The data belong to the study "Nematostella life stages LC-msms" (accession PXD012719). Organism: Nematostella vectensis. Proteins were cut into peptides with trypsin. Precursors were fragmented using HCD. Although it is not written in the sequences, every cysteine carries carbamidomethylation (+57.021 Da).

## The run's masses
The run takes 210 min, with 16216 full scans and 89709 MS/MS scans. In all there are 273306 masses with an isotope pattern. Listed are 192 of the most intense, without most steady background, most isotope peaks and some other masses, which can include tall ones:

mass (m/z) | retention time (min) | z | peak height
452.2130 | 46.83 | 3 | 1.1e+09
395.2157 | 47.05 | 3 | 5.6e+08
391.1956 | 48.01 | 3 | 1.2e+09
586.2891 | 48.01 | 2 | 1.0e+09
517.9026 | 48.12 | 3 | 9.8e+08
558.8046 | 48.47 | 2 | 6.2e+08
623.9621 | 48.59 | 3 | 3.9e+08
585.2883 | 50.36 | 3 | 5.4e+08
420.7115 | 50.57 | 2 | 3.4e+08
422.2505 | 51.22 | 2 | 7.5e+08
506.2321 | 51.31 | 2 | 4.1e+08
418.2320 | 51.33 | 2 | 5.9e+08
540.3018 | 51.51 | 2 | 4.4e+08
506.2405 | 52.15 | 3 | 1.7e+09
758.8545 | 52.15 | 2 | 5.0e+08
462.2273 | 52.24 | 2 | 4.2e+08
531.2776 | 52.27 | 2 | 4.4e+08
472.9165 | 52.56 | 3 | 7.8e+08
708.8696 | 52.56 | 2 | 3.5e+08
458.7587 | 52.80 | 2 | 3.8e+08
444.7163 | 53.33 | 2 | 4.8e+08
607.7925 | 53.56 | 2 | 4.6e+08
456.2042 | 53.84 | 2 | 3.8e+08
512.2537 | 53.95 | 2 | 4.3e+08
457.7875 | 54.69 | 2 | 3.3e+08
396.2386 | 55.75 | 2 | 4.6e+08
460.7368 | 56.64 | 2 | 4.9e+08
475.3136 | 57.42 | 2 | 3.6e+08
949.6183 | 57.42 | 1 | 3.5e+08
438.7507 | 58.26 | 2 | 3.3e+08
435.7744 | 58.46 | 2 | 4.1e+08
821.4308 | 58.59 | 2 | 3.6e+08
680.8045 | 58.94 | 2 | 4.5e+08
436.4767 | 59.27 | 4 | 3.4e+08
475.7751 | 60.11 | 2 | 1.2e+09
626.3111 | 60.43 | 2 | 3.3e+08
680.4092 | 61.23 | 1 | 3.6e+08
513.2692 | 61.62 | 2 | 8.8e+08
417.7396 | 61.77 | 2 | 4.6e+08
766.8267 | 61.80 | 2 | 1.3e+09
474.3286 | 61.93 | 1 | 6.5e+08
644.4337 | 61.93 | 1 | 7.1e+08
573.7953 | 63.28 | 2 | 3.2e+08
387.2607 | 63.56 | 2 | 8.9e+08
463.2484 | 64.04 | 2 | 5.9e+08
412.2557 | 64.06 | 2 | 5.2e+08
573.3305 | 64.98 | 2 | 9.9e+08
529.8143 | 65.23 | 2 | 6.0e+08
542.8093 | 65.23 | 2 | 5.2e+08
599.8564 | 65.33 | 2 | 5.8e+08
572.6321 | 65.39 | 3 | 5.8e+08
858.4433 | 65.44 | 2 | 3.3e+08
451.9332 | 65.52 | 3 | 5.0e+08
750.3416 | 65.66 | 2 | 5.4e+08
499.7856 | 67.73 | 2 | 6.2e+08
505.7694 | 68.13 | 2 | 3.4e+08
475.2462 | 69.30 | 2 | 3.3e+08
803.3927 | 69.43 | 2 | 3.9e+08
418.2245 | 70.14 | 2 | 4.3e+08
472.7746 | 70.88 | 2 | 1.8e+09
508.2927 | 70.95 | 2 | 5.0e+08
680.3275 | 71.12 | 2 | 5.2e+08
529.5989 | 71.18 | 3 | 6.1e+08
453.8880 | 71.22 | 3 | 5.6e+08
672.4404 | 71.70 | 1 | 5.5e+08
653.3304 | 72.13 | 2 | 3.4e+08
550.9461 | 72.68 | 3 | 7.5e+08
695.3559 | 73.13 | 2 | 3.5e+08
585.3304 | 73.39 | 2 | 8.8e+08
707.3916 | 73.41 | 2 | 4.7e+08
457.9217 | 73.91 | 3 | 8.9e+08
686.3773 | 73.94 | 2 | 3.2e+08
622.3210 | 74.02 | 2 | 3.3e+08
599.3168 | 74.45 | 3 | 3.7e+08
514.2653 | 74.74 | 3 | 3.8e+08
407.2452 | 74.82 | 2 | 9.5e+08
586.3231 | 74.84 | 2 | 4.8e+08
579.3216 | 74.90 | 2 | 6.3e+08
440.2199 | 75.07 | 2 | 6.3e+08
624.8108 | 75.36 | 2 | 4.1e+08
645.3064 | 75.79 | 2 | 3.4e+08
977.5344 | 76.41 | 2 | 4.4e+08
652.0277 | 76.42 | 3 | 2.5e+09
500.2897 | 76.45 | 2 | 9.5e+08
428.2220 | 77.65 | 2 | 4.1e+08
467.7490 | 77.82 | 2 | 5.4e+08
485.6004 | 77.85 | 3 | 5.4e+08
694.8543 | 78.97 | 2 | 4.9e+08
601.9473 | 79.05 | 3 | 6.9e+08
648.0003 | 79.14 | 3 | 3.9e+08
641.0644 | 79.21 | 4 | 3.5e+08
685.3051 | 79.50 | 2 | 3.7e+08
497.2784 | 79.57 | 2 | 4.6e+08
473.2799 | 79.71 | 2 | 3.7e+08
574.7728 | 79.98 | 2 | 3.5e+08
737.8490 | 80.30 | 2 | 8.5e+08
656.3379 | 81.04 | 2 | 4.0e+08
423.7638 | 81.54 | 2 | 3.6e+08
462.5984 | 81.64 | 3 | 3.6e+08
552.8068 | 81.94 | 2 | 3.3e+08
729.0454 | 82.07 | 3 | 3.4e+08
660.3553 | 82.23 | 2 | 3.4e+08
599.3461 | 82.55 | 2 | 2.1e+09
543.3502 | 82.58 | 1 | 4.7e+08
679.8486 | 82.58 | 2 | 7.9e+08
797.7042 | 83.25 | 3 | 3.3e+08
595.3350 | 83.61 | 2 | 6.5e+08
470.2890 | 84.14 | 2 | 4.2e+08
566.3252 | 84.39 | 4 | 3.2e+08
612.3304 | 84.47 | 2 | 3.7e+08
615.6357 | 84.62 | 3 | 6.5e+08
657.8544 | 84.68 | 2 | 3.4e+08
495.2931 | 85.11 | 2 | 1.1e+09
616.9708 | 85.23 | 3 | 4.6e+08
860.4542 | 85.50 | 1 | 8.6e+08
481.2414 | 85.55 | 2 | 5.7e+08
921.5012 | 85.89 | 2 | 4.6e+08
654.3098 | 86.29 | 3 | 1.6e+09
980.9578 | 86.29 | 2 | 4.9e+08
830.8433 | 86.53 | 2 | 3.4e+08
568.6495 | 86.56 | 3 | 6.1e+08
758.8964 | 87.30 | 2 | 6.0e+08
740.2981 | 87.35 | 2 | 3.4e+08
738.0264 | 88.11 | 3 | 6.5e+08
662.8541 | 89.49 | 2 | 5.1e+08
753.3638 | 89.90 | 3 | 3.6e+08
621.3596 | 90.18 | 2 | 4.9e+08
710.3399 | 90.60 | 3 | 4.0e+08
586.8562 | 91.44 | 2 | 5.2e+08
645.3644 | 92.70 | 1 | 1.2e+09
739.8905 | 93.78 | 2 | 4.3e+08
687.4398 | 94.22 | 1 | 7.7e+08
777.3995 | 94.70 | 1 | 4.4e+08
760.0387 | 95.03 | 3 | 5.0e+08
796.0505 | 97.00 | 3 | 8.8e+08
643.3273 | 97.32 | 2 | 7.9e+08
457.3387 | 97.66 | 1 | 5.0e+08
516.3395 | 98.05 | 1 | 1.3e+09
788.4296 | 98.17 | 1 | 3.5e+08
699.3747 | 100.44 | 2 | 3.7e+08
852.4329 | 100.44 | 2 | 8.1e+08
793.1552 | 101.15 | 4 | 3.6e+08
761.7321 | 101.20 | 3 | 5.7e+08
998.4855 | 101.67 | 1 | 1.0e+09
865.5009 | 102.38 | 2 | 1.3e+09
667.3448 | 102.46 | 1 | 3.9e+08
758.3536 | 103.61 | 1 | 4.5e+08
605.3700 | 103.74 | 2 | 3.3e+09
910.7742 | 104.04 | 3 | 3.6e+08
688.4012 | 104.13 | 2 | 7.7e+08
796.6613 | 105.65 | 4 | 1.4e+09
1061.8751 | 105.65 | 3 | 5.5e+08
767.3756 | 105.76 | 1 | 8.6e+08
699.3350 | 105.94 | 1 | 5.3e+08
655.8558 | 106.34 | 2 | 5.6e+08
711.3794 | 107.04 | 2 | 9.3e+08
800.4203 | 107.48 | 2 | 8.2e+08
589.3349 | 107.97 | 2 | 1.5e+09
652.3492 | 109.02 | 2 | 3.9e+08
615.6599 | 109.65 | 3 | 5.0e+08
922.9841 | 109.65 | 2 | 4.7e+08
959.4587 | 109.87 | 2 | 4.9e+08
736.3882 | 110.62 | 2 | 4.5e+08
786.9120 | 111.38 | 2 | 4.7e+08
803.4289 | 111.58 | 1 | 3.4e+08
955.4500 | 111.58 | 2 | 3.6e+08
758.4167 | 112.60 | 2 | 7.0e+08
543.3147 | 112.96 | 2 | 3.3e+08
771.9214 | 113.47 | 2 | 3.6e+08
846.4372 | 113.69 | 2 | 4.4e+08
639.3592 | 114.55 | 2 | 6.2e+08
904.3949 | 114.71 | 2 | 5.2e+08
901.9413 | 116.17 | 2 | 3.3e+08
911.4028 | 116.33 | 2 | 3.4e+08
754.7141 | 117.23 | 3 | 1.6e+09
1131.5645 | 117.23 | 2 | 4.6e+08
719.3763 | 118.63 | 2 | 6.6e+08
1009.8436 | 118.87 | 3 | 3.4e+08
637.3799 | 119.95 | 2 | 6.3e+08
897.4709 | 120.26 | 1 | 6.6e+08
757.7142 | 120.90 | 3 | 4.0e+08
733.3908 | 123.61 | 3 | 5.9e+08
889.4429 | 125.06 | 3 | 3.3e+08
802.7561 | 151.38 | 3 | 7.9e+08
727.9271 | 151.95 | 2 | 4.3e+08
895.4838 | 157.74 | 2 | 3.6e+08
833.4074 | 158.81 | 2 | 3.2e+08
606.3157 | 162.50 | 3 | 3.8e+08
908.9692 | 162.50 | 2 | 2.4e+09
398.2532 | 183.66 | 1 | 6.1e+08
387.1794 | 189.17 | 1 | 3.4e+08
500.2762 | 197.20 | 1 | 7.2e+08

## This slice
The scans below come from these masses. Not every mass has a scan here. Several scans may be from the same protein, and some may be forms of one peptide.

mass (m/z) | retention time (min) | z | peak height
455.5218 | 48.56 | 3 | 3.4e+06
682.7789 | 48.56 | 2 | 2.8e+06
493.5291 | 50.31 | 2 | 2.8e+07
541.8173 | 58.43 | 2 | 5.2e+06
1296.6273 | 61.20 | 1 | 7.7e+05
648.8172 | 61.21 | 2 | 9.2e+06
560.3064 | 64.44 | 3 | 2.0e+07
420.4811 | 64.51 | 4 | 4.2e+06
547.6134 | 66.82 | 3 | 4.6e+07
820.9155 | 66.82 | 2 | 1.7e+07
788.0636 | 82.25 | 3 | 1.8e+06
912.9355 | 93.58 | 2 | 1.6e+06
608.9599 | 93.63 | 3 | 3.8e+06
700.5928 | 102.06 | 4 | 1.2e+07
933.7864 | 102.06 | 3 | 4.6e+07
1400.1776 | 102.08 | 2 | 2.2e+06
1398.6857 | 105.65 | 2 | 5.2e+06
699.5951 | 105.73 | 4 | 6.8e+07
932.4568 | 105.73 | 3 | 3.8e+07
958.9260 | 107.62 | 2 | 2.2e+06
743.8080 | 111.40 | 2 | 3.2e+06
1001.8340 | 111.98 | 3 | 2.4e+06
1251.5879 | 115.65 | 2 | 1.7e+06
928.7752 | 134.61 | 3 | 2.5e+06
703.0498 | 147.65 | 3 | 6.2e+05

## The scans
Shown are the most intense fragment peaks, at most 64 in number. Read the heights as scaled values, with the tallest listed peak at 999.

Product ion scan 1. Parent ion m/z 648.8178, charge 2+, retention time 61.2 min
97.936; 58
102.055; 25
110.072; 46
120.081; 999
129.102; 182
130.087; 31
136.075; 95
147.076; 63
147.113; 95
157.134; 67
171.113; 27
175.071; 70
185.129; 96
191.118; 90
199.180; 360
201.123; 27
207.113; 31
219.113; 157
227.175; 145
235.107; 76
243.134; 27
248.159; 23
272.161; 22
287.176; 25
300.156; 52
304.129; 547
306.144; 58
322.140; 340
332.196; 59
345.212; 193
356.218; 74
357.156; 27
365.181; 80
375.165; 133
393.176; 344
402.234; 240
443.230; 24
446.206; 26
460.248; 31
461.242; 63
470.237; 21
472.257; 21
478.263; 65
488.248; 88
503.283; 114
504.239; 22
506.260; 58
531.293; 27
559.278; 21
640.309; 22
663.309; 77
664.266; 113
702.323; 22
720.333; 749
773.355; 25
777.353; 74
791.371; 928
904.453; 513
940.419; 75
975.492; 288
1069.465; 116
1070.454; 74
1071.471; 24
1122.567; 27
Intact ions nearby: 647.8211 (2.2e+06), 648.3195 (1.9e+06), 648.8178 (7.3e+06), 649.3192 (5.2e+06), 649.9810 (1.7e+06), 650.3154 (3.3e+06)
Peptide: IIEYICNNEK picked at isotope +1
Estimated confidence: 90%
Protein: NACHT domain-containing protein (NEMVEDRAFT_v1g248679, A7T3U9)
Peak identities: y1 147.113, y4 504.239, y5 664.266, y6 777.353, y7 940.419, y8 1069.465, b2 227.175, b3 356.218, y1-H2O 129.102, y1-NH3 130.087, a2 199.180, immonium E 102.055, immonium Y 136.075

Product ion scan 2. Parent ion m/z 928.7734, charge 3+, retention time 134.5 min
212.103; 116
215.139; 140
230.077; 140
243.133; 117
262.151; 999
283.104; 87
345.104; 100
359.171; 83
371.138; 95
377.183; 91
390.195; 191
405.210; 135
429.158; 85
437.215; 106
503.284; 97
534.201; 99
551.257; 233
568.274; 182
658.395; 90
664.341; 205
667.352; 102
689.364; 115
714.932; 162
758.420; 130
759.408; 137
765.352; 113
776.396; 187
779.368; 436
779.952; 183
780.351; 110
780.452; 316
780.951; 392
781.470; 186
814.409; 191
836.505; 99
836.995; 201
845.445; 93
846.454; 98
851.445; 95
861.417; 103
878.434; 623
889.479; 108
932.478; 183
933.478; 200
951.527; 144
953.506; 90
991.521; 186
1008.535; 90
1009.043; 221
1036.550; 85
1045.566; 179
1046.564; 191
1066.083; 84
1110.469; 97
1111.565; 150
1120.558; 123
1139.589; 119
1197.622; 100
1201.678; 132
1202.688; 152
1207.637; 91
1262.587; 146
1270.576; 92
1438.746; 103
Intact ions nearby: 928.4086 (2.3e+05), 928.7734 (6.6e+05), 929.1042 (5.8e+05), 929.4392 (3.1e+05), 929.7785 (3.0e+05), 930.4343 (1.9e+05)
Peptide: NDFDEKDVFLFDTGNVLFVYSGNK picked at isotope +1
Estimated confidence: 60%
Runners-up: NDFDEKDVFLFDTGN[+0.9840]VLFVYSGNK (25%)
A deamidated peptide is hard to tell from a heavier isotope of the unmodified one.
Protein: Gelsolin-like domain-containing protein (NEMVEDRAFT_v1g177729, A7RGU9)
Peak identities for the leading candidate: y4 405.210, y5 568.274, y7 814.409, y11 1197.622, b2 230.077, b9 1110.469

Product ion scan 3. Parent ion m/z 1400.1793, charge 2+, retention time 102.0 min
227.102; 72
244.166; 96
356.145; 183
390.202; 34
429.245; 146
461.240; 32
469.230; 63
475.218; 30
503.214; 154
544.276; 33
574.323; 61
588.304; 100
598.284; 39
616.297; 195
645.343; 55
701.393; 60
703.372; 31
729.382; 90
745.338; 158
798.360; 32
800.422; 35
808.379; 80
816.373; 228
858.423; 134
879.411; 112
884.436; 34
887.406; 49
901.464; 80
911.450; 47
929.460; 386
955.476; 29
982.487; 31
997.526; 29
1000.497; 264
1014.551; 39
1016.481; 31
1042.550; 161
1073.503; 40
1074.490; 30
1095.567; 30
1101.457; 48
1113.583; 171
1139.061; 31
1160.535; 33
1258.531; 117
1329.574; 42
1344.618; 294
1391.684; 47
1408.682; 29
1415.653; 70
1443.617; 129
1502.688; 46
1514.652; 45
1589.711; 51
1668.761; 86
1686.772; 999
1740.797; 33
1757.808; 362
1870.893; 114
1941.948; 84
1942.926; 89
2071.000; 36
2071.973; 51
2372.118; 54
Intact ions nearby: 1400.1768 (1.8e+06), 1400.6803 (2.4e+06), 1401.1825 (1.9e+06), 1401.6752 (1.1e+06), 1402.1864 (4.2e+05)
Peptide: LPEEFLEALAPSSAPSSGHAYTDGQPK
Estimated confidence: 99%
Protein: Gelsolin-like domain-containing protein (NEMVEDRAFT_v1g177729, A7RGU9)
Peak identities: y2 244.166, y4 429.245, y5 544.276, y7 808.379, y9 1016.481, y10 1073.503, y11 1160.535, y13 1344.618, y14 1415.653, y15 1502.688, y16 1589.711, y17 1686.772, y18 1757.808, y19 1870.893, y20 1941.948, b4 469.230, b5 616.297, b6 729.382, b7 858.423, b8 929.460, b9 1042.550, b10 1113.583, y17-H2O 1668.761, y18-NH3 1740.797, b5-H2O 598.284, b8-H2O 911.450, b10-H2O 1095.567, a5 588.304, a8 901.464, a9 1014.551, int. PE 227.102, int. PEE 356.145, int. EFL 390.202, int. FLEA 461.240, int. PEEF 503.214, int. PEEFLE 745.338

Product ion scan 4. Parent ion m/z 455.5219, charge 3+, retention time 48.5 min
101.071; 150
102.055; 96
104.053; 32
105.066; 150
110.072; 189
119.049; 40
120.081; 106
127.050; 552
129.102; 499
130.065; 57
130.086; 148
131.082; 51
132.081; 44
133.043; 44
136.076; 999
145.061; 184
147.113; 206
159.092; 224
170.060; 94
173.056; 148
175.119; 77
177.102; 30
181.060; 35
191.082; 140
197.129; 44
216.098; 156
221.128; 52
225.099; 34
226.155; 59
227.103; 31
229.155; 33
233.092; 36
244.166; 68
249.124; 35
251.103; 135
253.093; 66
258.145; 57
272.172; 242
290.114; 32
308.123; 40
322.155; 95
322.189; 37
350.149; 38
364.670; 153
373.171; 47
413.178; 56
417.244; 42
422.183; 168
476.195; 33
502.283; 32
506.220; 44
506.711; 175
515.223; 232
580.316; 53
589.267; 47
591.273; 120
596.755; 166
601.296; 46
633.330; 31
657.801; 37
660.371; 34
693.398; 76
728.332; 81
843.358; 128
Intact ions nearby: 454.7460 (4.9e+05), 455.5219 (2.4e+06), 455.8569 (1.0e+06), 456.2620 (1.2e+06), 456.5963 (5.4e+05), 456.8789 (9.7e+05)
Peptide: GDYWDHSNNEK
Estimated confidence: 99%
Protein: Sulfatase N-terminal domain-containing protein (NEMVEDRAFT_v1g157973, A7RFN2)
Peak identities: y1 147.113, y5 591.273, y6 728.332, y6²⁺ 364.670, y7 843.358, y7²⁺ 422.183, y8²⁺ 515.223, y9²⁺ 596.755, b2 173.056, y1-H2O 129.102, y1-NH3 130.086, y2-H2O 258.145, y3-NH3 373.171, y7-H2O²⁺ 413.178, y8-H2O²⁺ 506.220, y8-NH3²⁺ 506.711, a2 145.061, a3 308.123, int. HS 225.099, int. DH 253.093, int. YW-CO 322.155, int. YW 350.149, immonium E 102.055, immonium H 110.072, immonium Y 136.076, immonium W 159.092

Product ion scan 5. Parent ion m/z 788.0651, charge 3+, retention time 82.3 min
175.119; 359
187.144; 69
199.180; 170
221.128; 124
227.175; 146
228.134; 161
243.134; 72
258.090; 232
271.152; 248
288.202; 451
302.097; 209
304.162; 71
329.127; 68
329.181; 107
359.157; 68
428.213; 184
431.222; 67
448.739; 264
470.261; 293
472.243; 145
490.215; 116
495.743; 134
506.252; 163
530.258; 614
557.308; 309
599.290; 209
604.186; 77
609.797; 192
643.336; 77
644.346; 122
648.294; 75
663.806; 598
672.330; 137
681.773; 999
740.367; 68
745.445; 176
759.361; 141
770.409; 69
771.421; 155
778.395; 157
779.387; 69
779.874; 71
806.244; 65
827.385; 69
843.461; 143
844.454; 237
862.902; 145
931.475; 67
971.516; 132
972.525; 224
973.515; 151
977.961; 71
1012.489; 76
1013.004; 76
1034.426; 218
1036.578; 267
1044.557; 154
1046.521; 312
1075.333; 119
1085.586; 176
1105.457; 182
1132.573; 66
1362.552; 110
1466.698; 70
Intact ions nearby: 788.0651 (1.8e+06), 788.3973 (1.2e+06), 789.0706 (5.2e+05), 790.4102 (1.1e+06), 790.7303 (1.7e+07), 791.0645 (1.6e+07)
Peptide: GGRPVIEVIDEGEDRSAPFYR
Estimated confidence: 99%
Protein: Gelsolin-like domain-containing protein (NEMVEDRAFT_v1g177729, A7RGU9)
Peak identities: y1 175.119, y3²⁺ 243.134, y6 740.367, y7²⁺ 448.739, y8²⁺ 506.252, y10²⁺ 599.290, y11²⁺ 663.806, y14²⁺ 827.385, y18²⁺ 1046.521, b3 271.152, b10 1036.578, b14 1466.698, b19²⁺ 1013.004, int. DEG 302.097
Probably co-isolated: MTQQLQSIIPEER (2+), giving y2 304.162, y4 530.258, y5 643.336, y7 843.461, y8 971.516

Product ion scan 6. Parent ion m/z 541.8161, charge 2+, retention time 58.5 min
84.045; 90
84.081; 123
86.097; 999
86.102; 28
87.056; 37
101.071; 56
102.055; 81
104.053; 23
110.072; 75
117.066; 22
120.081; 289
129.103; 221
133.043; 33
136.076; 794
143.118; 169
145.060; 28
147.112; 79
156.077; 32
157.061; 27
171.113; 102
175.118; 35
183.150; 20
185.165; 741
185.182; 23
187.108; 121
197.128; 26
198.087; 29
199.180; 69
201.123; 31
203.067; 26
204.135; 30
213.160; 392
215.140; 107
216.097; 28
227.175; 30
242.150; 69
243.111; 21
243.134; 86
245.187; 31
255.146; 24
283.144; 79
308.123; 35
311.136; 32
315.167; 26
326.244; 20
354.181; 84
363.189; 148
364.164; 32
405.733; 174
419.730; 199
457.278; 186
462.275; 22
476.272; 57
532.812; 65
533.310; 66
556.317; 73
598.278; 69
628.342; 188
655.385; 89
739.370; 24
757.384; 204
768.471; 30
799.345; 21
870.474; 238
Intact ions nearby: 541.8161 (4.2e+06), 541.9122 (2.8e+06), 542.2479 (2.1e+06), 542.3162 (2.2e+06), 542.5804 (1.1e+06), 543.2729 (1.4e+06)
Peptide: VLLEGNPGVGK
Estimated confidence: 80%
Runners-up: none of these (20%)
Protein: NACHT domain-containing protein (NEMVEDRAFT_v1g248679, A7T3U9), if the peptide is right
Peak identities: y1 147.112, y2 204.135, y5 457.278, y7 628.342, y8 757.384, y9 870.474, b2 213.160, b3 326.244, y1-H2O 129.103, y2-NH3 187.108, y8-H2O 739.370, a2 185.165, prec-H2O²⁺ 532.812, int. LL-CO 199.180, int. LE-CO 215.140, int. LL 227.175, int. LE 243.134, immonium E-H2O 84.045, immonium K-NH3 84.081, immonium L/I 86.097, immonium N 87.056, immonium E 102.055, prec-H2O²⁺+i 533.310

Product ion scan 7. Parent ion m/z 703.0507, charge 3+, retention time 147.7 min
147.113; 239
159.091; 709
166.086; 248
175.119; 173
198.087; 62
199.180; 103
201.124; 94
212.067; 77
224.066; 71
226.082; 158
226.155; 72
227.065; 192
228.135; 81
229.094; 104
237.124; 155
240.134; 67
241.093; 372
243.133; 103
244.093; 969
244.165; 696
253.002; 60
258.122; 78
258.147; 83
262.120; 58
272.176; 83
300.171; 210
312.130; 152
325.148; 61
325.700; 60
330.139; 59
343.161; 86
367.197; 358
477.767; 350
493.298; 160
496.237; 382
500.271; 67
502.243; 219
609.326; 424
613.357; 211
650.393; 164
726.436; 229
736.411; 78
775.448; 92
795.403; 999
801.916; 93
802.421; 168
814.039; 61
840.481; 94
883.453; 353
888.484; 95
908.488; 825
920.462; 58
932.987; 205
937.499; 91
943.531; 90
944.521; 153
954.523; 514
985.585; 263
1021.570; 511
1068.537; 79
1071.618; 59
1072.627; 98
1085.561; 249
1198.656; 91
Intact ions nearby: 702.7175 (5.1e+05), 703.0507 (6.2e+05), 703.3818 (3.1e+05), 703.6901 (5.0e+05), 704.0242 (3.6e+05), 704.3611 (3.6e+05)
Peptide: KELEILNNMLIWLEGYK picked at isotope +1
Estimated confidence: 99%
Protein: Sulfatase N-terminal domain-containing protein (NEMVEDRAFT_v1g157973, A7RFN2)
Peak identities: y1 147.113, y3 367.197, y4 496.237, y5 609.326, y6 795.403, y7 908.488, y8 1021.570, b2 258.147, b4 500.271, b5 613.357, b6 726.436, b7 840.481, b8 954.523, b8²⁺ 477.767, b9 1085.561, b10 1198.656, b2-H2O 240.134, b8-NH3 937.499, b9-NH3 1068.537, int. LN 228.135, int. NN 229.094, int. EL 243.133, int. IW-CO 272.176, int. IW 300.171, immonium W 159.091

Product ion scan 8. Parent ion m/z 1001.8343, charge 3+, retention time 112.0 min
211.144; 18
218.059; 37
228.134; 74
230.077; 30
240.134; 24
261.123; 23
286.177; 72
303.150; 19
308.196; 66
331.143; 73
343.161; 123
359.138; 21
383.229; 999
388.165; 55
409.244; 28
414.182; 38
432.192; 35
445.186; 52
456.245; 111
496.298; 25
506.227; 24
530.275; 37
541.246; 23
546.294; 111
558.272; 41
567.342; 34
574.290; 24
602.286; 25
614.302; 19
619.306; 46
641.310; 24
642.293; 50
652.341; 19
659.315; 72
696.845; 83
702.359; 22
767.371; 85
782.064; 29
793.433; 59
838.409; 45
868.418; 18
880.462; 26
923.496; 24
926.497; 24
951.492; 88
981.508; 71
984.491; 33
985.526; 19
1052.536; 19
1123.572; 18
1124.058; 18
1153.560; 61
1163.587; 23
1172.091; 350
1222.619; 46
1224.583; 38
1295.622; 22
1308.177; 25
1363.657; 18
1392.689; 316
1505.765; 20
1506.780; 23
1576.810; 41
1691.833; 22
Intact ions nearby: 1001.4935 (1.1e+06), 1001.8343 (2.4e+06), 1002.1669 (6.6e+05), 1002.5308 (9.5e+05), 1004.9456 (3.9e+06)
Peptide: NICGLTPPITGWDALPAAGDTSPEAHLAR picked at isotope +2
Estimated confidence: 99%
Protein: NACHT domain-containing protein (NEMVEDRAFT_v1g248679, A7T3U9)
Peak identities: y4 496.298, y5 567.342, y7 793.433, y8 880.462, y9 981.508, y11 1153.560, y12 1224.583, y13 1295.622, y14 1392.689, y14²⁺ 696.845, y15 1505.765, y16 1576.810, y17 1691.833, y22²⁺ 1123.572, y23²⁺ 1172.091, y24²⁺ 1222.619, b2 228.134, b3 388.165, b4 445.186, b5 558.272, b6 659.315, y23-NH3²⁺ 1163.587, b5-NH3 541.246, b6-H2O 641.310, b6-NH3 642.293, a5 530.275, int. PAA 240.134, int. PPI 308.196, int. ICG 331.143, int. GWD 359.138, int. LTPP 409.244, int. CGLT 432.192, int. PPITGW 652.341, y15+i 1506.780

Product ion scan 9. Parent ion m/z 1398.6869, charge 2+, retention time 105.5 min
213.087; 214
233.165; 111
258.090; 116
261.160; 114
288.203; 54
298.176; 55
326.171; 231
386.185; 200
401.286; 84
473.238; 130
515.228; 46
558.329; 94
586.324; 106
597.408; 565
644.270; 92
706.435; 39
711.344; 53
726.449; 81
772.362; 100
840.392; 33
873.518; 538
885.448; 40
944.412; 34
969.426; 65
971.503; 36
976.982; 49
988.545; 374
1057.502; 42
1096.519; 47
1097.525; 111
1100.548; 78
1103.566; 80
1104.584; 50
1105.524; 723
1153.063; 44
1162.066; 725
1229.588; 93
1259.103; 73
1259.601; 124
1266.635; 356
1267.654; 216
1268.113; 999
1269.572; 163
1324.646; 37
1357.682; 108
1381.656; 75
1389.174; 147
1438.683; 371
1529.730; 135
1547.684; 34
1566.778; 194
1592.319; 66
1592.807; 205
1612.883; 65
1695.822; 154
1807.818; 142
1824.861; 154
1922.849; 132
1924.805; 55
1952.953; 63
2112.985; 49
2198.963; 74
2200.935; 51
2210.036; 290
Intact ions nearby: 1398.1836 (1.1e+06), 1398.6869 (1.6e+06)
Peptide: FLPDLPCKEEKGDYDDFEPVLLR picked at isotope +1
Estimated confidence: 99%
Protein: Gelsolin-like domain-containing protein (NEMVEDRAFT_v1g177729, A7RGU9)
Peak identities: y2 288.203, y3 401.286, y5 597.408, y6 726.449, y7 873.518, y8 988.545, y9 1103.566, y10 1266.635, y11 1381.656, y12 1438.683, y13 1566.778, y14 1695.822, y15 1824.861, y16 1952.953, y16²⁺ 976.982, y17 2112.985, y18 2210.036, y18²⁺ 1105.524, y19²⁺ 1162.066, y21²⁺ 1268.113, y22²⁺ 1324.646, b2 261.160, b4 473.238, b5 586.324, b8 971.503, b9 1100.548, b10 1229.588, b11 1357.682, b13 1529.730, b15 1807.818, b16 1922.849, b18 2198.963, y18-H2O²⁺ 1096.519, y19-H2O²⁺ 1153.063, y21-H2O²⁺ 1259.103, y21-NH3²⁺ 1259.601, a2 233.165, a5 558.329, prec-H2O²⁺ 1389.174, int. PD 213.087, int. PC 258.090, int. LPD 326.171, int. PCK 386.185, int. PCKE 515.228, int. PCKEE 644.270, int. PDLPCK 711.344, int. PCKEEK 772.362

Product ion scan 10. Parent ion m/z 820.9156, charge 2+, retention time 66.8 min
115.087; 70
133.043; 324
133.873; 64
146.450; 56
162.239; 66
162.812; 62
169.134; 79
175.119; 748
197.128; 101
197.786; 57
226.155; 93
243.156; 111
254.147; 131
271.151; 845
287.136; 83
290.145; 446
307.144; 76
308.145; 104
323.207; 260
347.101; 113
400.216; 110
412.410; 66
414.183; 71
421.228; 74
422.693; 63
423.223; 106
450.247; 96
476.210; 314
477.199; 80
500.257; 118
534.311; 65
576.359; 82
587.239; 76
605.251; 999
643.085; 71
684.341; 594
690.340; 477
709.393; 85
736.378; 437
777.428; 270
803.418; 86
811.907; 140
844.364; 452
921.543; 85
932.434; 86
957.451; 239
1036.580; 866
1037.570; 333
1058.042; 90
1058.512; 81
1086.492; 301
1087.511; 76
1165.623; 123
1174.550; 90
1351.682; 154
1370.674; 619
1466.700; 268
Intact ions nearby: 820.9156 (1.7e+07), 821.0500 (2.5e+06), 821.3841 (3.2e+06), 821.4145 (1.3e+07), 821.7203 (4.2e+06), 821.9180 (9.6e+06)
Compared with scan 5, the neutral mass is about 721.36 Da lighter. The peaks in common include that scan's b3, b10, b14 and y1.
Peptide: GGRPVIEVIDEGEDR
Estimated confidence: 99%
Protein: Gelsolin-like domain-containing protein (NEMVEDRAFT_v1g177729, A7RGU9)
Peak identities: y1 175.119, y2 290.145, y4 476.210, y5 605.251, y8 932.434, y10 1174.550, y12 1370.674, b3 271.151, b7 709.393, b9 921.543, b10 1036.580, b11 1165.623, b13 1351.682, b14 1466.700, y5-H2O 587.239, b5-NH3 450.247, a3 243.156, prec-H2O²⁺ 811.907, int. PV-CO 169.134, int. PV 197.128

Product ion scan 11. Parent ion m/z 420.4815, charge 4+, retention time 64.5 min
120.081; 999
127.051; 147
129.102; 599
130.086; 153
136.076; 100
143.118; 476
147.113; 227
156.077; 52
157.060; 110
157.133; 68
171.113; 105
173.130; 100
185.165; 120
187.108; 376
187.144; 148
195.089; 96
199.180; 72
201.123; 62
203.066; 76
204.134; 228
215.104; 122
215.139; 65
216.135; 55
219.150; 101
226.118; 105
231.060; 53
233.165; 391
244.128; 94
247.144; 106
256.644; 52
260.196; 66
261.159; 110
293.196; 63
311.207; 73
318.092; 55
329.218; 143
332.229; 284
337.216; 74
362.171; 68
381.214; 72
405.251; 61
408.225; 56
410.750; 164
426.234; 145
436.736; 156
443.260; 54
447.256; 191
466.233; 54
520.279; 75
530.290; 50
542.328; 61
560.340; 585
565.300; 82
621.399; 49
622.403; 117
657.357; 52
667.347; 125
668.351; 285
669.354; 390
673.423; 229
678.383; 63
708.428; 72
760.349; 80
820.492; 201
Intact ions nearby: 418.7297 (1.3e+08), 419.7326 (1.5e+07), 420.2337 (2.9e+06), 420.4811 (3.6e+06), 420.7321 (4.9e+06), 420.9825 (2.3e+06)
Peptide: KSLNSDDVFILDKGK
Estimated confidence: 99%
Protein: Gelsolin-like domain-containing protein (NEMVEDRAFT_v1g177729, A7RGU9)
Peak identities: y1 147.113, y2 204.134, y3 332.229, y4 447.256, y5 560.340, y6 673.423, y6²⁺ 337.216, y7 820.492, y7²⁺ 410.750, b2 216.135, b3 329.218, b4 443.260, b5 530.290, b7 760.349, y1-H2O 129.102, y1-NH3 130.086, y2-NH3 187.108, y5-H2O 542.328, b3-H2O 311.207, b4-NH3 426.234, b5-H2O²⁺ 256.644, int. SL-CO 173.130, int. SL 201.123, int. SD 203.066, int. DV 215.104, int. VF-CO 219.150, int. DD 231.060, int. FI-CO 233.165, int. DK 244.128, int. VF 247.144, int. FI 261.159, int. SDD 318.092, int. DVF 362.171, immonium F 120.081

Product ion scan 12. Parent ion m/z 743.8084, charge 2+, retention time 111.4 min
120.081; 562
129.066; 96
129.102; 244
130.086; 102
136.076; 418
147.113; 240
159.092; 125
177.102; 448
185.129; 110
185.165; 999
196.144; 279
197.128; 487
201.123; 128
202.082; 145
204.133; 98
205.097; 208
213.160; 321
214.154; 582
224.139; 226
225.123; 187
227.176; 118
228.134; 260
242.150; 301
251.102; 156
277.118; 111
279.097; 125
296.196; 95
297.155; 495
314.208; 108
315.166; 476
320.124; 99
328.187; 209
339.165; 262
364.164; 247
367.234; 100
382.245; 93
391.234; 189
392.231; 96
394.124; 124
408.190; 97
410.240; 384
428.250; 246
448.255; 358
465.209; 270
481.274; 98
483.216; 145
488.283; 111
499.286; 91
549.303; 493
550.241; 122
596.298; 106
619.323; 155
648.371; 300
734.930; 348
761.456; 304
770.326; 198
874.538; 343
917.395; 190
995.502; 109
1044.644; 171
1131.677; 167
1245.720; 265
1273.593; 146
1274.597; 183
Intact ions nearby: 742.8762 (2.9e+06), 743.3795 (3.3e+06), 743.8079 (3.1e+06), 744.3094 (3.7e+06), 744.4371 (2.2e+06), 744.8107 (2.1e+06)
Peptide: GFDSYFGYWCGK
Estimated confidence: 99%
Protein: Sulfatase N-terminal domain-containing protein (NEMVEDRAFT_v1g157973, A7RFN2)
Peak identities: y1 147.113, y2 204.133, y3 364.164, y4 550.241, y6 770.326, y7 917.395, b2 205.097, b3 320.124, y1-H2O 129.102, y1-NH3 130.086, a2 177.102, immonium F 120.081, immonium Y 136.076, immonium W 159.092

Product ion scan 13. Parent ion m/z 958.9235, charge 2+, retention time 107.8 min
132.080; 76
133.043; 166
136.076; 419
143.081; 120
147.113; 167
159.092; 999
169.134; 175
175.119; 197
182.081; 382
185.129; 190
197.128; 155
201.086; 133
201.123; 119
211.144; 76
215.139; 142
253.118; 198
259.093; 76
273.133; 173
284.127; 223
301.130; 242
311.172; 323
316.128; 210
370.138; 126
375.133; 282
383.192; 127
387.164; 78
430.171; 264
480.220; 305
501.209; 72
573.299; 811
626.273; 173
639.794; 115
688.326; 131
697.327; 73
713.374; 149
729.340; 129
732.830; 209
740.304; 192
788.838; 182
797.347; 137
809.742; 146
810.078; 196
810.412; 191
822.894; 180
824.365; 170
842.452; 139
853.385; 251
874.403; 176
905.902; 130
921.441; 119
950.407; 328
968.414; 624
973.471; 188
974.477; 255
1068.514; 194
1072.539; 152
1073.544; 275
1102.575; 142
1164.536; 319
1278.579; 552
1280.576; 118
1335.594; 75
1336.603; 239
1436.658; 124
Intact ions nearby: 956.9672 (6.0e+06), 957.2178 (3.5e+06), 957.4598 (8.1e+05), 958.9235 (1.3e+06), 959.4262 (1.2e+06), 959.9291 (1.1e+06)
Peptide: EEMVHNIDPVNWEAAY
Estimated confidence: 99%
Protein: Sulfatase N-terminal domain-containing protein (NEMVEDRAFT_v1g157973, A7RFN2)
Peak identities: y1 182.081, y2 253.118, b2 259.093, b6 740.304, b7 853.385, b8 968.414, b10 1164.536, b11 1278.579, b11²⁺ 639.794, b12²⁺ 732.830, b13²⁺ 797.347, b13-NH3²⁺ 788.838, b14-NH3²⁺ 824.365, prec-NH3²⁺ 950.407, int. PVN 311.172, int. WEA 387.164, int. NWE 430.171, int. HNID 480.220, int. NWEA 501.209, int. PVNWEA 697.327, immonium Y 136.076, immonium W 159.092

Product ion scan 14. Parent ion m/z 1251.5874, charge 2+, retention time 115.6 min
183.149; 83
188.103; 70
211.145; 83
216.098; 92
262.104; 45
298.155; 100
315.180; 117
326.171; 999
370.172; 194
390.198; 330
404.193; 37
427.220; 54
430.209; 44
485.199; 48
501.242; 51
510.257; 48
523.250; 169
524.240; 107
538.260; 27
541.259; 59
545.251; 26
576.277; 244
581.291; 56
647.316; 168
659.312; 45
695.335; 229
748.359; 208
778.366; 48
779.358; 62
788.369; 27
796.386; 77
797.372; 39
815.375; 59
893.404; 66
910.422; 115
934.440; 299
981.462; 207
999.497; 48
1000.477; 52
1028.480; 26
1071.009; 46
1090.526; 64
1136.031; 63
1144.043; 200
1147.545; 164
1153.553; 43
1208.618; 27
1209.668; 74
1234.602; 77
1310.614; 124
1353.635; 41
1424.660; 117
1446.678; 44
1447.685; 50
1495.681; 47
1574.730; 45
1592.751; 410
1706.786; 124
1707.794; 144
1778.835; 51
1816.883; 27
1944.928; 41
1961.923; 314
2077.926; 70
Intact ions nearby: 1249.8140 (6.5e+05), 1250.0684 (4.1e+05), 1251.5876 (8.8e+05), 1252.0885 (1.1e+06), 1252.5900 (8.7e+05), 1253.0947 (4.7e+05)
Peptide: NTPLDPSANPANYGGVWTAWKDQ
Estimated confidence: 99%
Protein: Sulfatase N-terminal domain-containing protein (NEMVEDRAFT_v1g157973, A7RFN2)
Peak identities: y2 262.104, y3 390.198, y4 576.277, y5 647.316, y6 748.359, y7 934.440, y9 1090.526, y10 1147.545, y11 1310.614, y12 1424.660, y13 1495.681, y14 1592.751, y15 1706.786, y18 1961.923, y18²⁺ 981.462, y21²⁺ 1144.043, b2 216.098, b5 541.259, b8 796.386, b9 910.422, y14-H2O 1574.730, y14-NH3²⁺ 788.369, b5-H2O 523.250, b5-NH3 524.240, b8-H2O 778.366, b8-NH3 779.358, b9-NH3 893.404, a2 188.103, int. PL-CO 183.149, int. PL 211.145, int. WK 315.180, int. PLD 326.171, int. PSAN 370.172, int. TPLD 427.220, int. WKD 430.209, int. AWKD 501.242, int. PLDPS 510.257, int. PSANPA 538.260, int. WTAW 545.251, int. PLDPSA 581.291, y15+i 1707.794

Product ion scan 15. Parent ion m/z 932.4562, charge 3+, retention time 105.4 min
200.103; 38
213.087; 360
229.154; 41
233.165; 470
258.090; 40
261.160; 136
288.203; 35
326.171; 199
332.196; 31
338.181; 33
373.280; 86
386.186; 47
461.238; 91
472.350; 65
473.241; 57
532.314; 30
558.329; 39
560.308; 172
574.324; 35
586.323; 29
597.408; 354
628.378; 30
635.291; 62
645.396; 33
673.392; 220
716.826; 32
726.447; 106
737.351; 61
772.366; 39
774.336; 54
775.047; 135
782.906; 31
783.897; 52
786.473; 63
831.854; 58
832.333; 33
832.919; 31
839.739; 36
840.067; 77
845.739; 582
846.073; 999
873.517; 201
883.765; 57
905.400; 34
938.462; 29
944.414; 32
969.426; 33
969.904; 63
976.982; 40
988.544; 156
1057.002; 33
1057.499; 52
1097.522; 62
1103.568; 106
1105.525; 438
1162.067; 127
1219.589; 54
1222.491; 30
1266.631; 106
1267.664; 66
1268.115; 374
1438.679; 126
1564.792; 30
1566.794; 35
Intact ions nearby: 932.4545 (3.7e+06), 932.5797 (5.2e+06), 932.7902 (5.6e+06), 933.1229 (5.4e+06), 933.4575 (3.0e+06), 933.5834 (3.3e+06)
Peptide: FLPDLPCKEEKGDYDDFEPVLLR
Estimated confidence: 99%
Protein: Gelsolin-like domain-containing protein (NEMVEDRAFT_v1g177729, A7RGU9)
Peak identities: y2 288.203, y5 597.408, y6 726.447, y7 873.517, y8 988.544, y9 1103.568, y10 1266.631, y12 1438.679, y13 1566.794, y13²⁺ 783.897, y16²⁺ 976.982, y17²⁺ 1057.002, y18²⁺ 1105.525, y19²⁺ 1162.067, y20²⁺ 1219.589, y21²⁺ 1268.115, y21³⁺ 845.739, b2 261.160, b4 473.241, b5 586.323, a2 233.165, a5 558.329, int. PD 213.087, int. PC 258.090, int. LPD 326.171, int. PCK 386.186, int. PCKEEK 772.366, y21³⁺+i 846.073, y17²⁺+i 1057.499

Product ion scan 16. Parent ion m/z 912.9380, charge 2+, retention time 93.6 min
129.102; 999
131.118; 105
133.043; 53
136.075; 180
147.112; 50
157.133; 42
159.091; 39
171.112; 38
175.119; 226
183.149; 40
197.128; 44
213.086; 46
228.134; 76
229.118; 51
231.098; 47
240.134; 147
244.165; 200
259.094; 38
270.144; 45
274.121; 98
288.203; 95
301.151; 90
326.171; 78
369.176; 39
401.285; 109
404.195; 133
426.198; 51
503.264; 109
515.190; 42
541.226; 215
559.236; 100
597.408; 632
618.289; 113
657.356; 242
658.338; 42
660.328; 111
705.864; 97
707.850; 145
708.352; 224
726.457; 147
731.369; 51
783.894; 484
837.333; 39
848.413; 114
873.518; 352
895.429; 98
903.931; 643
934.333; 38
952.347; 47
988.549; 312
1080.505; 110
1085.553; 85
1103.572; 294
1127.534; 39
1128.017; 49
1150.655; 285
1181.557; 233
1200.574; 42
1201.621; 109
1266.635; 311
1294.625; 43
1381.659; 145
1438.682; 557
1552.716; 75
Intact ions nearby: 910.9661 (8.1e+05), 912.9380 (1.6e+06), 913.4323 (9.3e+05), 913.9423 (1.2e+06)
Compared with scan 15, this peptide measures about 970.49 Da lighter. Shared peaks include that scan's y5, y6, y7, y8, y9, y10, y12 and y13²⁺.
Peptide: EEKGDYDDFEPVLLR
Estimated confidence: 99%
Protein: Gelsolin-like domain-containing protein (NEMVEDRAFT_v1g177729, A7RGU9)
Peak identities: y1 175.119, y2 288.203, y3 401.285, y5 597.408, y6 726.457, y7 873.518, y8 988.549, y9 1103.572, y10 1266.635, y11 1381.659, y12 1438.682, y13²⁺ 783.894, y14²⁺ 848.413, b2 259.094, b5 559.236, b7 837.333, b8 952.347, y9-H2O 1085.553, b3-H2O 369.176, b4-H2O 426.198, b5-H2O 541.226, b8-H2O 934.333, a2 231.098, prec-H2O²⁺ 903.931, int. PV 197.128, int. KGD 301.151, int. EPV 326.171, immonium Y 136.075

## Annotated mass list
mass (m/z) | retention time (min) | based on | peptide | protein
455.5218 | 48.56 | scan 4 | GDYWDHSNNEK | Sulfatase N-terminal domain-containing protein (A7RFN2)
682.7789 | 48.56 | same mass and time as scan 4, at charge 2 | GDYWDHSNNEK | Sulfatase N-terminal domain-containing protein (A7RFN2)
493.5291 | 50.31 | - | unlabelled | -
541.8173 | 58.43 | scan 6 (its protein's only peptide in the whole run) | VLLEGNPGVGK (uncertain) | NACHT domain-containing protein (A7T3U9), if the peptide is right (rests on one peptide)
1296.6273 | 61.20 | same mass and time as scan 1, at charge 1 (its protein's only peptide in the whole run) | IIEYICNNEK picked at isotope +1 | NACHT domain-containing protein (A7T3U9) (rests on one peptide)
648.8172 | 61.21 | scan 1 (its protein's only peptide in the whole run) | IIEYICNNEK picked at isotope +1 | NACHT domain-containing protein (A7T3U9) (rests on one peptide)
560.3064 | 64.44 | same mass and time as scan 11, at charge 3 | KSLNSDDVFILDKGK | Gelsolin-like domain-containing protein (A7RGU9)
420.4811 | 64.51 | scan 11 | KSLNSDDVFILDKGK | Gelsolin-like domain-containing protein (A7RGU9)
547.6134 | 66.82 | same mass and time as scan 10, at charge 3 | GGRPVIEVIDEGEDR | Gelsolin-like domain-containing protein (A7RGU9)
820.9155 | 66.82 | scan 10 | GGRPVIEVIDEGEDR | Gelsolin-like domain-containing protein (A7RGU9)
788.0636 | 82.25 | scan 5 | GGRPVIEVIDEGEDRSAPFYR | Gelsolin-like domain-containing protein (A7RGU9)
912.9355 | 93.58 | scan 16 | EEKGDYDDFEPVLLR | Gelsolin-like domain-containing protein (A7RGU9)
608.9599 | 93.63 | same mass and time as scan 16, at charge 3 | EEKGDYDDFEPVLLR | Gelsolin-like domain-containing protein (A7RGU9)
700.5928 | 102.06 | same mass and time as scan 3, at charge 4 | LPEEFLEALAPSSAPSSGHAYTDGQPK | Gelsolin-like domain-containing protein (A7RGU9)
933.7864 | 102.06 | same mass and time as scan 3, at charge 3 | LPEEFLEALAPSSAPSSGHAYTDGQPK | Gelsolin-like domain-containing protein (A7RGU9)
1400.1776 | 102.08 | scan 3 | LPEEFLEALAPSSAPSSGHAYTDGQPK | Gelsolin-like domain-containing protein (A7RGU9)
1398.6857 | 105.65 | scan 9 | FLPDLPCKEEKGDYDDFEPVLLR picked at isotope +1 | Gelsolin-like domain-containing protein (A7RGU9)
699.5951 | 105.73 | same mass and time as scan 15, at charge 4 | FLPDLPCKEEKGDYDDFEPVLLR | Gelsolin-like domain-containing protein (A7RGU9)
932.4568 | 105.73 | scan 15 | FLPDLPCKEEKGDYDDFEPVLLR | Gelsolin-like domain-containing protein (A7RGU9)
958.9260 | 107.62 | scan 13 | EEMVHNIDPVNWEAAY | Sulfatase N-terminal domain-containing protein (A7RFN2)
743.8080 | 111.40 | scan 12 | GFDSYFGYWCGK | Sulfatase N-terminal domain-containing protein (A7RFN2)
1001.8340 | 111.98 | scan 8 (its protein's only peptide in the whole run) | NICGLTPPITGWDALPAAGDTSPEAHLAR picked at isotope +2 | NACHT domain-containing protein (A7T3U9) (rests on one peptide)
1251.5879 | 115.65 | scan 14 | NTPLDPSANPANYGGVWTAWKDQ | Sulfatase N-terminal domain-containing protein (A7RFN2)
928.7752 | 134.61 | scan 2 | NDFDEKDVFLFDTGNVLFVYSGNK picked at isotope +1 (uncertain) | Gelsolin-like domain-containing protein (A7RGU9)
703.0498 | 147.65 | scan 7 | KELEILNNMLIWLEGYK picked at isotope +1 | Sulfatase N-terminal domain-containing protein (A7RFN2)

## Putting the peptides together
- Scans 1 and 8: 2 peptides of NACHT domain-containing protein (NEMVEDRAFT_v1g248679, A7T3U9). These scans cover residues 99-127 and 403-412 of its 1213 residues. Scan 6 may belong here too.
- Scans 2, 3, 5, 9, 10, 11, 15 and 16: 7 peptides of Gelsolin-like domain-containing protein (NEMVEDRAFT_v1g177729, A7RGU9). These scans cover residues 189-203, 233-276, 299-322 and 357-383 of its 395 residues.
- Scans 4, 7, 12, 13 and 14: 5 peptides of Sulfatase N-terminal domain-containing protein (NEMVEDRAFT_v1g157973, A7RFN2). These scans cover residues 141-163, 372-387, 462-478 and 486-508 of its 512 residues.